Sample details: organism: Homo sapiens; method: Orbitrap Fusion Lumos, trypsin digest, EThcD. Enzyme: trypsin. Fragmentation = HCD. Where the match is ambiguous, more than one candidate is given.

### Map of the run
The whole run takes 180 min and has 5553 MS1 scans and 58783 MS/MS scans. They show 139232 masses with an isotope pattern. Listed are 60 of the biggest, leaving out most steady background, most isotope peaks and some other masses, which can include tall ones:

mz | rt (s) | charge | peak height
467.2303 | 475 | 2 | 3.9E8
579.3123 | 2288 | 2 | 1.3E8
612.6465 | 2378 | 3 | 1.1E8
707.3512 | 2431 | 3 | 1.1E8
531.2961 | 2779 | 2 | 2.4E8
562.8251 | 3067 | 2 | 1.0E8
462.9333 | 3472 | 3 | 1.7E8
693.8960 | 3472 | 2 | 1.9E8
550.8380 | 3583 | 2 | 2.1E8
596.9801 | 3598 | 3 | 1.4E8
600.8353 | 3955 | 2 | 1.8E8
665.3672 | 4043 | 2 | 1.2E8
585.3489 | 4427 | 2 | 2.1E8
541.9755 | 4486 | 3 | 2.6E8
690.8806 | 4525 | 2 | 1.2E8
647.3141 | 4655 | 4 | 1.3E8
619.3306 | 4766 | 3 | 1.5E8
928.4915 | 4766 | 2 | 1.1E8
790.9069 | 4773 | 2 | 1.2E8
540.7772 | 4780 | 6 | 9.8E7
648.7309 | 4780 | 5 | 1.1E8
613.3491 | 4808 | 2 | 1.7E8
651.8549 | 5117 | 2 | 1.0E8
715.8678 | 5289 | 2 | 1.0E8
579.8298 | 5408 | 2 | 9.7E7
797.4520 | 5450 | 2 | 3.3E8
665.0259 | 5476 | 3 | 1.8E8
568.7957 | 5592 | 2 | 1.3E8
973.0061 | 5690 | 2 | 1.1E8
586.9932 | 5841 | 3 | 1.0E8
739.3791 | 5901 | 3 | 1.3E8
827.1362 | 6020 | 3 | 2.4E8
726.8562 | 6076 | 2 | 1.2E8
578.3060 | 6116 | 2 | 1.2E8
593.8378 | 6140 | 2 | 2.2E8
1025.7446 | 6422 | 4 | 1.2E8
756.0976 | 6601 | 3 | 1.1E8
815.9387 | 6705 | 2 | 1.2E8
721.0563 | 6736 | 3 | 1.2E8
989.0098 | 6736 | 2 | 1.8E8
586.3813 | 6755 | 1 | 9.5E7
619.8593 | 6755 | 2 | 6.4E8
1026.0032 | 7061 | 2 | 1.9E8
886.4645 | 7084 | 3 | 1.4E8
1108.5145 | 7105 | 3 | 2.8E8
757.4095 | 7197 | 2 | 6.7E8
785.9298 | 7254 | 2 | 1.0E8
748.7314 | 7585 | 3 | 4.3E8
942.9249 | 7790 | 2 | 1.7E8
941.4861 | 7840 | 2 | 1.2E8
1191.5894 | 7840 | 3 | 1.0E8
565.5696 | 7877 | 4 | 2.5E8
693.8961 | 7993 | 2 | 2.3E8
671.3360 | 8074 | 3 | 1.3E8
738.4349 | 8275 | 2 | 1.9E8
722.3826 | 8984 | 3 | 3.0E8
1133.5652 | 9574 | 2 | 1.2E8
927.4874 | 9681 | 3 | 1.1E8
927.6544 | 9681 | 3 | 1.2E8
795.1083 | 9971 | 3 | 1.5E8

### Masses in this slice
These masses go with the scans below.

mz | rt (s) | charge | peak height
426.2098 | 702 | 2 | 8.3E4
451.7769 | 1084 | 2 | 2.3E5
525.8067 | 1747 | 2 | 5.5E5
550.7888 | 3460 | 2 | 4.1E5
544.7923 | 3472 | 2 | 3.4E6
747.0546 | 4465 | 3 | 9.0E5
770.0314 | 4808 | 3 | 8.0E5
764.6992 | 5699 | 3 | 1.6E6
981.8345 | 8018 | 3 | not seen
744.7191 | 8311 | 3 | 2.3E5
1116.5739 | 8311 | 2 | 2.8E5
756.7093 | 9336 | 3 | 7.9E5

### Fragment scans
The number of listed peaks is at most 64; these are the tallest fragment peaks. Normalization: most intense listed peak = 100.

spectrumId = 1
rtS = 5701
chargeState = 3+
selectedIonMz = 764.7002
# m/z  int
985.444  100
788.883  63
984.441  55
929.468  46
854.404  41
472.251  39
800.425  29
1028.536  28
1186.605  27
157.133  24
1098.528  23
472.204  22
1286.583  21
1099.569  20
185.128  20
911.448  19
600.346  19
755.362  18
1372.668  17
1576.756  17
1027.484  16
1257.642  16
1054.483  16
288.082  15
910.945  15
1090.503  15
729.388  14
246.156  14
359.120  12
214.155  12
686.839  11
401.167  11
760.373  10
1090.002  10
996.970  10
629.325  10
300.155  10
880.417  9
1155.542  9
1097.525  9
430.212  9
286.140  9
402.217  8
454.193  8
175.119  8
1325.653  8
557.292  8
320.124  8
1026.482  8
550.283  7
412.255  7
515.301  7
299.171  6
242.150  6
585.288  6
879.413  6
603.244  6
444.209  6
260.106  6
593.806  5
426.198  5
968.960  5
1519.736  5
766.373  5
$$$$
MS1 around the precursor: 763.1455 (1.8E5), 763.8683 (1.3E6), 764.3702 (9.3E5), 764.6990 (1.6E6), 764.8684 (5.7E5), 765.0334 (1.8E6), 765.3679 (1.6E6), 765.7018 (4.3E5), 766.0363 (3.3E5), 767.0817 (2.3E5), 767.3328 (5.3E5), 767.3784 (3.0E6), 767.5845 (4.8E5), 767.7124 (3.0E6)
Ion assignments:
157.133: a2
175.119: y1
185.128: b2
246.156: y2
286.140: GDL internal
288.082: DGD internal
300.155: b3
320.124: GFD internal
359.120: ADGD internal
401.167: DGDL internal
444.209: a5
454.193: b5-H2O
472.204: b5
472.251: y4
557.292: a6
585.288: b6
593.806: y11^2
600.346: y5
629.325: y12^2
686.839: y13^2
729.388: y6
760.373: y14^2
788.883: y15^2
800.425: y7
854.404: y16^2
910.945: y17^2
911.448: y17^2 M+1
929.468: y8
996.970: y19^2
1028.536: y9
1054.483: y20^2
1090.002: y21^2
1090.503: y21^2 M+1
1099.569: y10
1186.605: y11
1257.642: y12
1372.668: y13
1519.736: y14
1576.756: y15
Proposed peptide: IADGDLMGFDASAVEAEKPEAR
Confidence in the match: confident, 99%
Next best: none close
Another precursor seems to contribute: MAGGLLPSEGEFYR, 2+, precursor 763.87. Ions: b3 260.106, b5 430.212, y8 984.441, y9 1097.525

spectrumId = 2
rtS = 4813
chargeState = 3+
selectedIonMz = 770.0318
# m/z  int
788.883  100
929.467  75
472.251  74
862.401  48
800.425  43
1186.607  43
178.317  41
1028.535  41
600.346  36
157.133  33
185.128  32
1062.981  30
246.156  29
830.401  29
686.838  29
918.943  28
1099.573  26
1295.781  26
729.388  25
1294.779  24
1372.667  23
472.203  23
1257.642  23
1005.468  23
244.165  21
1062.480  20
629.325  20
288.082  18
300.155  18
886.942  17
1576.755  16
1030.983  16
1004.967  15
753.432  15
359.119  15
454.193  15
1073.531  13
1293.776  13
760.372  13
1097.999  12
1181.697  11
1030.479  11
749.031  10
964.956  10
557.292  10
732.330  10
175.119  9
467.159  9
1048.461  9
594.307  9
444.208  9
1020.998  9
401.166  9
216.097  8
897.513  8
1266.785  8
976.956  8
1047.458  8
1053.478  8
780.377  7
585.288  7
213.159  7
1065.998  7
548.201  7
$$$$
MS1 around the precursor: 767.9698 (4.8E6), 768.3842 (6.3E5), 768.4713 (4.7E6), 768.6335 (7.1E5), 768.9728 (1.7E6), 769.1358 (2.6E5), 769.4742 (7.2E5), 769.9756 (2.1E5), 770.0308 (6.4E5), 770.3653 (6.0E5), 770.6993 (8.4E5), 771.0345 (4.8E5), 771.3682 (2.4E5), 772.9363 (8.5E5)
Against scan 1, this peptide measures about 15.99 Da heavier. The peaks in common include scan 1's y11, y12, y12^2, y13, y13^2, y14^2, y15 and y15^2. Shifted by that mass, divided by the ion's charge: that scan's y16^2 to 862.401, y17^2 to 918.943, y19^2 to 1004.967, y20^2 to 1062.480, y21^2 to 1097.999.
Ion assignments:
157.133: a2
175.119: y1
185.128: b2
246.156: y2
288.082: DGD internal
300.155: b3
359.119: ADGD internal
401.166: DGDL internal
444.208: a5
454.193: b5-H2O
467.159: M[Oxidation]GFD internal
472.203: b5
472.251: y4
557.292: a6
585.288: b6
600.346: y5
629.325: y12^2
686.838: y13^2
729.388: y6
732.330: b7
760.372: y14^2
788.883: y15^2
800.425: y7
830.401: y16-CH4SO^2
862.401: y16^2
886.942: y17-CH4SO^2
918.943: y17^2
929.467: y8
1004.967: y19^2
1005.468: y19^2 M+1
1028.535: y9
1030.479: y20-CH4SO^2
1030.983: y20-CH4SO^2 M+1
1053.478: y20-H2O^2
1062.480: y20^2
1062.981: y20^2 M+1
1065.998: y21-CH4SO^2
1097.999: y21^2
1099.573: y10
1186.607: y11
1257.642: y12
1372.667: y13
1576.755: y15
Proposed peptide: IADGDLM[Oxidation]GFDASAVEAEKPEAR
Confidence in the match: confident, 99%
Next best: none close

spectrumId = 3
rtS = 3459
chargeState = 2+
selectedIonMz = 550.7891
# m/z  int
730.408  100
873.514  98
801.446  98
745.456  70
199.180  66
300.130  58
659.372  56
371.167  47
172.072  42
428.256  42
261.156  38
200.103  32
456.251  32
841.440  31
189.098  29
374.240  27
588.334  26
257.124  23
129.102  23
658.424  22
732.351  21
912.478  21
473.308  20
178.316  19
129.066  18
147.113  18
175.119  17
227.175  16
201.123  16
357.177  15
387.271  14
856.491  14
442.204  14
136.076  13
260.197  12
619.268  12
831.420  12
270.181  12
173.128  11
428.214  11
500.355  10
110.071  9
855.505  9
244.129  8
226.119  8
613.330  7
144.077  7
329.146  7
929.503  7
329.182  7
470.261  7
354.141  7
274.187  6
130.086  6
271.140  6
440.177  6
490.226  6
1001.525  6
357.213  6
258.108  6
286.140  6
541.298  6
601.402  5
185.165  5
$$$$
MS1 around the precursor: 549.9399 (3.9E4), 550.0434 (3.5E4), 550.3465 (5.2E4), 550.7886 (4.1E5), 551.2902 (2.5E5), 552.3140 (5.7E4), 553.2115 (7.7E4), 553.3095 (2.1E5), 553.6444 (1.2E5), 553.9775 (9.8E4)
Ion assignments:
129.102: y1-H2O
130.086: y1-NH3
144.077: a2
147.113: y1
172.072: b2
200.103: AQ internal
244.129: y2-NH3
258.108: AAD internal
261.156: y2
271.140: AQA internal
286.140: ADV internal
300.130: b3
329.146: AAAD internal
354.141: b4-NH3
357.177: AADV internal
357.213: y3-NH3
371.167: b4
374.240: y3
442.204: b5
456.251: y9-H2O^2
473.308: y4
588.334: y5
659.372: y6
730.408: y7
801.446: y8
912.478: y9-NH3
929.503: y9
Proposed peptide: [Carbamyl]-GAQAAADVINK
Confidence in the match: probable, 90%
Next best: none close

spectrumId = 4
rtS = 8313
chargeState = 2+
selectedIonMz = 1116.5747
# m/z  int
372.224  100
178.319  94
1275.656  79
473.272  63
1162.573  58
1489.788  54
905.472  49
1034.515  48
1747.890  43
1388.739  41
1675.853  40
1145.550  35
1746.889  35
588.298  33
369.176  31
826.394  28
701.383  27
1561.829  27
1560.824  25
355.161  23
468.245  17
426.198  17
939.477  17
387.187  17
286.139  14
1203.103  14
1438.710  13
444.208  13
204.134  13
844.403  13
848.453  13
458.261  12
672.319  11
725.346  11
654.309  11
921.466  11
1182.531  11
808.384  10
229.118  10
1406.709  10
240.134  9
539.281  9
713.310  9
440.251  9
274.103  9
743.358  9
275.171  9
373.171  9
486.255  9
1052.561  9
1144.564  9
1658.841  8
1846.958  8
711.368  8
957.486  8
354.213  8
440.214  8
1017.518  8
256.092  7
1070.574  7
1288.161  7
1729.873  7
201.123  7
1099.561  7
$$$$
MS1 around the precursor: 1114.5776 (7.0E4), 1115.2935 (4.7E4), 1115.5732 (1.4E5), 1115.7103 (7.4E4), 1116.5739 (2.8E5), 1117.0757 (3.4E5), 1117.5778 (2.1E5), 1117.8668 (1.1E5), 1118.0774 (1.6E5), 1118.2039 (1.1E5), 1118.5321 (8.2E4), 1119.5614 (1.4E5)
Ion assignments:
201.123: a2
204.134: y2
229.118: b2
256.092: DGT-H2O internal
274.103: DGT internal
275.171: y3
286.139: b3
354.213: y4-H2O
369.176: b4-H2O
372.224: y4
373.171: DGTV internal
387.187: b4
458.261: a5
468.245: b5-H2O
473.272: y5
486.255: b5
539.281: b6-H2O
588.298: y6
654.309: b7-H2O
672.319: b7
701.383: y7
725.346: b8-H2O
743.358: b8
826.394: b9-H2O
844.403: b9
848.453: y8
905.472: y9
939.477: b10-H2O
957.486: b10
1034.515: y10
1052.561: b11-H2O
1070.574: b11
1144.564: y11-H2O
1145.550: y11-NH3
1162.573: y11
1275.656: y12
1388.739: y13
1489.788: y14
1560.824: y15
1561.829: y15 M+1
1675.853: y16
1729.873: y17-NH3
1746.889: y17
1747.890: y17 M+1
Proposed peptide: LDGTVADATLLQEGFLDTPAGK
Confidence in the match: confident, 99%
Next best: none close

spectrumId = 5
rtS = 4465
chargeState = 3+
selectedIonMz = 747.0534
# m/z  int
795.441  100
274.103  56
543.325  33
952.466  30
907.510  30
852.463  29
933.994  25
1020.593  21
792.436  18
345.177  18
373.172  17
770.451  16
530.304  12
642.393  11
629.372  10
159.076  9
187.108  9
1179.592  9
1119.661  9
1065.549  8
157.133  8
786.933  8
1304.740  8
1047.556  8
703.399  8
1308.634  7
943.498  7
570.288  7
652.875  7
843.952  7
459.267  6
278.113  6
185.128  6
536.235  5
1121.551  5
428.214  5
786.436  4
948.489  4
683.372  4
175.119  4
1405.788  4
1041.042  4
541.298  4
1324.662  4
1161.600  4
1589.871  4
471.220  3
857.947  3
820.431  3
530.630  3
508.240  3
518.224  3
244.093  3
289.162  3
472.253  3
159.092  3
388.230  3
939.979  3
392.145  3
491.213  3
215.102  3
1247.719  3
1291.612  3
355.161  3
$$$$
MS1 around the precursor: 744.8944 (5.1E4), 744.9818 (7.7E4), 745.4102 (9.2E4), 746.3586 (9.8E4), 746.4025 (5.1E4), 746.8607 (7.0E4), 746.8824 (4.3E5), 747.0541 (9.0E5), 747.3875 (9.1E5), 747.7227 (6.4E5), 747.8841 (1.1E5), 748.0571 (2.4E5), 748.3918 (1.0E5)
Ion assignments:
159.076: b2
175.119: y1
187.108: DV-CO internal
215.102: DV internal
274.103: b3
278.113: YN internal
345.177: a4
355.161: b4-H2O
373.172: b4
471.220: PSTGQ internal
508.240: a5
518.224: b5-H2O
536.235: b5
543.325: y5
570.288: PSTGQV internal
642.393: y6
652.875: y12^2
703.399: y13^2
770.451: y7
786.436: y15-H2O^2
786.933: y15-NH3^2
795.441: y15^2
843.952: y16-NH3^2
852.463: y16^2
907.510: y8
933.994: y17^2
1020.593: y9
1041.042: y19^2
1119.661: y10
1247.719: y11
1304.740: y12
1405.788: y13
1589.871: y15
Proposed peptide: SADVYNPSTGQVIHQVPLASR
Confidence in the match: confident, 99%
Next best: none close
Another precursor seems to contribute: AIENLC[Carbamidomethyl]YVAAVNR, 2+, precursor 746.88. Ions: b2 185.128, y2 289.162, y3 388.230, b4 428.214, y4 459.267, y5 530.304, b5 541.298, y6 629.372, y7 792.436, y8 952.466, y9 1065.549, y10 1179.592, y11 1308.634

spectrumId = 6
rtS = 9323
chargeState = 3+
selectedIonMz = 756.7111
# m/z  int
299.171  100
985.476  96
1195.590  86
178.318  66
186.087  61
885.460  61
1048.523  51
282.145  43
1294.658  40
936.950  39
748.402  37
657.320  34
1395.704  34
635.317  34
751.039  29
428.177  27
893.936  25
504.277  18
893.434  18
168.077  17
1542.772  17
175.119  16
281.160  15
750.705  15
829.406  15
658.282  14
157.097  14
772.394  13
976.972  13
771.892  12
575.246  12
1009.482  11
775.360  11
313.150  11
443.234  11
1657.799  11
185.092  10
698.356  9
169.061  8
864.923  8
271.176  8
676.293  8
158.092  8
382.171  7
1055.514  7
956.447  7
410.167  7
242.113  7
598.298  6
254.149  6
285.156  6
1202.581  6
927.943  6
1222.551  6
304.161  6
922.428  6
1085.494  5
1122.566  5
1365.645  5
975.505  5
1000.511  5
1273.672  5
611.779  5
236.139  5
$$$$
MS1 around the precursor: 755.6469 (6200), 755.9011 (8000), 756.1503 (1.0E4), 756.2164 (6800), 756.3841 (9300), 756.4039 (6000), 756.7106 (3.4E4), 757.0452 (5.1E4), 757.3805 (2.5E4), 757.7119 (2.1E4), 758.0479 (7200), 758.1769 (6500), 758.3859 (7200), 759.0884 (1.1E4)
Ion assignments:
157.097: PS-CO internal
158.092: a2
168.077: b2-H2O
169.061: b2-NH3
175.119: y1
185.092: PS internal
186.087: b2
242.113: PSG internal
271.176: a3
281.160: b3-H2O
282.145: b3-NH3
299.171: b3
304.161: y2
313.150: PSGA internal
428.177: PSGAD internal
443.234: y7^2
504.277: y4
575.246: PSGADF internal
598.298: y9^2
635.317: y5
657.320: y17^3
698.356: y11^2
748.402: y6
750.705: parent-H2O^3
751.039: parent-NH3^3
771.892: y12^2
772.394: y12^2 M+1
829.406: y13^2
864.923: y14^2
885.460: y7
893.434: y15^2
893.936: y15^2 M+1
927.943: y16-H2O^2
936.950: y16^2
956.447: b10-H2O
976.972: y17-NH3^2
985.476: y17^2
1048.523: y8
1055.514: b11-H2O
1195.590: y9
1202.581: b12-H2O
1294.658: y10
1365.645: b13-H2O
1395.704: y11
1542.772: y12
1657.799: y13
Proposed peptide: QGLPSGADFTVFYHLMSLER
Confidence in the match: possible, 50%
Next best: QGLPSGADFTVFYHLMSIER - possible, 50%

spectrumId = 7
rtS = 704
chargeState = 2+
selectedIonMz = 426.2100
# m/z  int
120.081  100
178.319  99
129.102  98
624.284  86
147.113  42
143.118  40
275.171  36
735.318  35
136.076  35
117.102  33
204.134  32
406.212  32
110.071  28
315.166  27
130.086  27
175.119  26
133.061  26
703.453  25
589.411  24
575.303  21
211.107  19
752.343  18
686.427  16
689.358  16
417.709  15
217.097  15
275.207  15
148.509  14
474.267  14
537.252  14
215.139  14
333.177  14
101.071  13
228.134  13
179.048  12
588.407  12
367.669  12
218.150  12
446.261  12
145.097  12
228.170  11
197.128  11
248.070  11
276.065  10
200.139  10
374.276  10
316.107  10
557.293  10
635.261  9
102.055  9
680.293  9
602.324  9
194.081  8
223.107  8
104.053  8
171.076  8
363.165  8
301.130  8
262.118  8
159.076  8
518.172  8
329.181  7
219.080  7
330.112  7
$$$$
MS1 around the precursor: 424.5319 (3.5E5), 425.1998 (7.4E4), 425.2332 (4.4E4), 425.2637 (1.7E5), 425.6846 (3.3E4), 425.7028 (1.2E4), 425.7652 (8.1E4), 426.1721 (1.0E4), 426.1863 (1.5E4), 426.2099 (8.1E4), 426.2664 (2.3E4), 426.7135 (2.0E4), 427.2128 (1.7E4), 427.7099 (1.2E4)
Ion assignments:
101.071: Imm-Q
104.053: Imm-M
129.102: y1-H2O
130.086: y1-NH3
147.113: y1
200.139: a2
211.107: b2-NH3
218.150: y2
228.134: b2
275.171: y3
315.166: b3
367.669: y7-H2O^2
406.212: y4
537.252: y5
624.284: y6
735.318: y7-NH3
752.343: y7
Proposed peptide: VQSMMGAK
Confidence in the match: confident, 99%
Next best: none close

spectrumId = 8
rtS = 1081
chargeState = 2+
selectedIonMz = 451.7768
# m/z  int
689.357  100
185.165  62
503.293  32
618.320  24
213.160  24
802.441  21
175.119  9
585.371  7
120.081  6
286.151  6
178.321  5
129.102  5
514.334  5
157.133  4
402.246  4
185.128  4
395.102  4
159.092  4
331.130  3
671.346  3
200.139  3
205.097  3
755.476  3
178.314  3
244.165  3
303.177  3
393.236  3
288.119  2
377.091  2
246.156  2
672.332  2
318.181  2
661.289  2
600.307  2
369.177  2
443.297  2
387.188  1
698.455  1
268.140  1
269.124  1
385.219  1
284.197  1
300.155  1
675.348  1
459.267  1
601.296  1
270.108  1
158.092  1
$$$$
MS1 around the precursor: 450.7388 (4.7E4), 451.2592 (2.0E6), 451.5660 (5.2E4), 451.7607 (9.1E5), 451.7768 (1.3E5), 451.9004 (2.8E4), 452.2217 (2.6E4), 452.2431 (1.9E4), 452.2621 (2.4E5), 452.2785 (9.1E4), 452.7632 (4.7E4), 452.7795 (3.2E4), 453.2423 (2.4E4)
Ion assignments:
120.081: Imm-F
129.102: y1-H2O
205.097: b2
244.165: y2
318.181: b3
443.297: y4
514.334: y5
585.371: y6
698.455: y7
755.476: y8
Proposed peptide: FGLAAAKPK
Confidence in the match: probable, 90%
Next best: none close

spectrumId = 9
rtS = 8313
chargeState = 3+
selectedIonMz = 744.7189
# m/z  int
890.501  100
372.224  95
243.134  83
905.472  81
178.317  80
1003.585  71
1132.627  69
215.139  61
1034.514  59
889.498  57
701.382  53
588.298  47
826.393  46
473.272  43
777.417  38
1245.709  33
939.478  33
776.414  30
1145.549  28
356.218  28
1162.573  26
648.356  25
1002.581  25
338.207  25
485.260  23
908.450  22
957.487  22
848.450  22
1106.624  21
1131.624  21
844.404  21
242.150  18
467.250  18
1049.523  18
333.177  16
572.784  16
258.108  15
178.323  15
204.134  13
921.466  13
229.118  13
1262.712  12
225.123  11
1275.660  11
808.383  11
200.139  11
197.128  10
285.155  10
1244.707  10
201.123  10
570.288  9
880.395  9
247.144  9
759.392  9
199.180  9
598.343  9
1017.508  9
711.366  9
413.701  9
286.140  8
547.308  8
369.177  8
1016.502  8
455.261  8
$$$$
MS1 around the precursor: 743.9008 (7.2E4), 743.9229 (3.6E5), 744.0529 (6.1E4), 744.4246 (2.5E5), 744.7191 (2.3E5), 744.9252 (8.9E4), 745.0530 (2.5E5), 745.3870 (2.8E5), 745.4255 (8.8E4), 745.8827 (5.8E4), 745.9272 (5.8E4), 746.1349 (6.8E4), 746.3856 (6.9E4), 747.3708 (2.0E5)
Same neutral mass as scan 4, in a different charge state and at about the same time. Recurring here: scan 4's y5, y6, y7, y8, y9, y10, y11 and y12.
Ion assignments:
201.123: a2
204.134: y2
229.118: b2
258.108: ADA internal
286.140: b3
369.177: b4-H2O
372.224: y4
455.261: y5-H2O
473.272: y5
570.288: y6-H2O
572.784: y11-H2O^2
588.298: y6
701.382: y7
826.393: b9-H2O
844.404: b9
848.450: y8
905.472: y9
939.478: b10-H2O
957.487: b10
1016.502: y10-H2O
1017.508: y10-H2O M+1
1034.514: y10
1145.549: y11-NH3
1162.573: y11
1275.660: y12
Proposed peptide: LDGTVADATLLQEGFLDTPAGK
Confidence in the match: confident, 99%
Next best: none close
Another precursor seems to contribute: ELLEILQTTLGEK, 2+, precursor 743.92. Ions: b2 243.134, y3 333.177, b3 356.218, b4 485.260, y5 547.308, b5 598.343, y6 648.356, y7 776.414, y8 889.498, y9 1002.581, y10 1131.624, y11 1244.707

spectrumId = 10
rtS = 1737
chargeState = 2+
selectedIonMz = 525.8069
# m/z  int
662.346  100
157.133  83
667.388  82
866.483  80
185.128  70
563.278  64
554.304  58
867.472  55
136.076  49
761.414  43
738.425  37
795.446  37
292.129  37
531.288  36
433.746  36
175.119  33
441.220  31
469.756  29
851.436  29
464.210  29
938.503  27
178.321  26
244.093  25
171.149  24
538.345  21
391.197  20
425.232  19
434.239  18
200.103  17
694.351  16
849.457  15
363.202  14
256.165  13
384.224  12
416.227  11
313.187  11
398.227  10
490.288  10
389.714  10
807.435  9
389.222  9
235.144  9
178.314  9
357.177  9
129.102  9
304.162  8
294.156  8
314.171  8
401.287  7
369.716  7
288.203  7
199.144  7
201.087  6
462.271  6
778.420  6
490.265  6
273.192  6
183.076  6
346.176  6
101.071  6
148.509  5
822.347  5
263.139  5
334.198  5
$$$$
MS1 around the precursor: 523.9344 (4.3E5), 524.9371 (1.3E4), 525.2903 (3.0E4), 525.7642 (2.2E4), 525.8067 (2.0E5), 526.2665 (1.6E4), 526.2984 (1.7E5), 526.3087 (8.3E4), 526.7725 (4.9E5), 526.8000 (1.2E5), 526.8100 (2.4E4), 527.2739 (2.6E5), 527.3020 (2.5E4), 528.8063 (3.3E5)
Ion assignments:
101.071: Imm-Q
157.133: a2
175.119: y1
185.128: b2
200.103: AQ internal
256.165: b3
304.162: y2
313.187: LAQ internal
334.198: y5^2
384.224: b4
389.222: y6-H2O^2
389.714: y6-NH3^2
398.227: y6^2
425.232: y7-NH3^2
433.746: y7^2
441.220: y3
490.288: y8^2
554.304: y4
667.388: y5
778.420: y6-NH3
795.446: y6
849.457: y7-NH3
866.483: y7
Proposed peptide: ALAQIIHER
Confidence in the match: confident, 99%
Next best: none close
Another precursor seems to contribute: LAEAEHLLR, 2+, precursor 526.30. Ions: y2 288.203, b3 314.171, y3 401.287, y4 538.345, y6 738.425, y7 867.472, y8 938.503

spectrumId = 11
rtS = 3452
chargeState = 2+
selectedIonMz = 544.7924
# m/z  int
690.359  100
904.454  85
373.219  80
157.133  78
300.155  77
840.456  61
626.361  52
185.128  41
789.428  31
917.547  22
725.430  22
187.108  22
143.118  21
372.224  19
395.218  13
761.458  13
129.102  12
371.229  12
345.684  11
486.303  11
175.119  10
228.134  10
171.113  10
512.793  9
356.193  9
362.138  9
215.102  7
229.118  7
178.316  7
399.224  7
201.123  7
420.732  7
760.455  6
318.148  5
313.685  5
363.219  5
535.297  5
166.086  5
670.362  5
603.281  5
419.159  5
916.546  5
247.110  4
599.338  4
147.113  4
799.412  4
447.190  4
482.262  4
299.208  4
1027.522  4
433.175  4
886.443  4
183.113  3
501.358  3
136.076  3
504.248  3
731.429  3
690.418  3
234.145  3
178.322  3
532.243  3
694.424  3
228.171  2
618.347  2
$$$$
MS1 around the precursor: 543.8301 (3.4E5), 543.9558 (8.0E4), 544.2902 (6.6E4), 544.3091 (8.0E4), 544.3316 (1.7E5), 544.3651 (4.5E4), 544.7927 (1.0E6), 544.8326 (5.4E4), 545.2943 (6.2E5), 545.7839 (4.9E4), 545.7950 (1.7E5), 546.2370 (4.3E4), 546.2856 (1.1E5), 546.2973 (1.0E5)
Ion assignments:
143.118: GL-CO internal
157.133: a2
171.113: GL internal
175.119: y1
185.128: b2
187.108: DV-CO internal
201.123: LD-CO internal
215.102: DV internal
229.118: LD internal
247.110: VM[Oxidation] internal
300.155: b3
313.685: y6-CH4SO^2
318.148: M[Oxidation]GL internal
345.684: y6^2
356.193: y3-NH3
362.138: DVM[Oxidation] internal
363.219: y7-CH4SO^2
371.229: a4
373.219: y3
395.218: y7^2
399.224: b4
419.159: DVM[Oxidation]G internal
482.262: b5-CH4SO
486.303: y4
512.793: parent-CH4SO^2
603.281: b6
626.361: y6-CH4SO
690.359: y6
725.430: y7-CH4SO
789.428: y7
840.456: y8-CH4SO
886.443: y8-H2O
904.454: y8
Proposed peptide: ALDVM[Oxidation]GLPTR
Confidence in the match: confident, 99%
Next best: none close

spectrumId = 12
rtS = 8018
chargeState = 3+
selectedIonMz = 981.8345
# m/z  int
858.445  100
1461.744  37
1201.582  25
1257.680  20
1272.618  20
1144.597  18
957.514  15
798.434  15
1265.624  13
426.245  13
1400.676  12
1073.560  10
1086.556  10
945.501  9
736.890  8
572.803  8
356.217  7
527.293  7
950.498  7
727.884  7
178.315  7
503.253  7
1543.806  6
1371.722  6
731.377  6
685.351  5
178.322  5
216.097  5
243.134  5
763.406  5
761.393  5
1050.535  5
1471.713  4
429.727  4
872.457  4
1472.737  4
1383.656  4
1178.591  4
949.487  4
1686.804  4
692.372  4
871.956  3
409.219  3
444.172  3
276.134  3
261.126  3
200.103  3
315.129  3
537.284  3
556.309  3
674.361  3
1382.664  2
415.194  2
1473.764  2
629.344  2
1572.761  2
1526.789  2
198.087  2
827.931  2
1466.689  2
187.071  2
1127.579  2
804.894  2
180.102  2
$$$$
Ion assignments:
187.071: GE internal
198.087: NT-H2O internal
200.103: QA internal
216.097: NT internal
276.134: FQ internal
315.129: GEQ internal
409.219: y4-NH3
415.194: NTAQ internal
426.245: y4
429.727: y8^2
444.172: QADE internal
527.293: y5
537.284: b9^2
556.309: b5
572.803: b10^2
629.344: b11^2
674.361: y6
685.351: b6
727.884: b13-H2O^2
736.890: b13^2
761.393: y7
763.406: b14-H2O^2
798.434: b7
827.931: b15-NH3^2
858.445: y8
871.956: b16^2
872.457: b16^2 M+1
945.501: b8
957.514: y9
1073.560: b9
1086.556: y10
1127.579: b10-NH3
1144.597: b10
1201.582: y11
1257.680: b11
1272.618: y12
1371.722: b12
1382.664: y13-H2O
1383.656: y13-NH3
1400.676: y13
1471.713: y14
1526.789: b14-NH3
1543.806: b14
1572.761: y15
1686.804: y16
Proposed peptide: KGEQLEIFQAINTAQADEVPSFTPGPR
Confidence in the match: confident, 99%
Next best: none close
Another precursor seems to contribute: LELM[Oxidation]PVSQTWAGFAIER, 2+, precursor 982.50. Ions: b2 243.134, b3 356.217, b4 503.253, y6 692.372, y8 949.487, y9 1050.535, y10 1178.591, y11 1265.624, y13 1461.744

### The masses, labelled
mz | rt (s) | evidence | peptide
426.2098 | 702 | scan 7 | VQSMMGAK
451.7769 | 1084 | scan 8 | FGLAAAKPK
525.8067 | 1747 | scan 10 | ALAQIIHER
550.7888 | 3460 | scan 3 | [Carbamyl]-GAQAAADVINK
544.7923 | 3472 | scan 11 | ALDVM[Oxidation]GLPTR
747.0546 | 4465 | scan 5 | SADVYNPSTGQVIHQVPLASR
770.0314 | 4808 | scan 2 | IADGDLM[Oxidation]GFDASAVEAEKPEAR
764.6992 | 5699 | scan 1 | IADGDLMGFDASAVEAEKPEAR
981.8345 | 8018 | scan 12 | KGEQLEIFQAINTAQADEVPSFTPGPR
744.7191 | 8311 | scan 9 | LDGTVADATLLQEGFLDTPAGK
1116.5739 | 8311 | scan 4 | LDGTVADATLLQEGFLDTPAGK
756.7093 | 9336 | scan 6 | QGLPSGADFTVFYHLMSLER (I or L uncertain)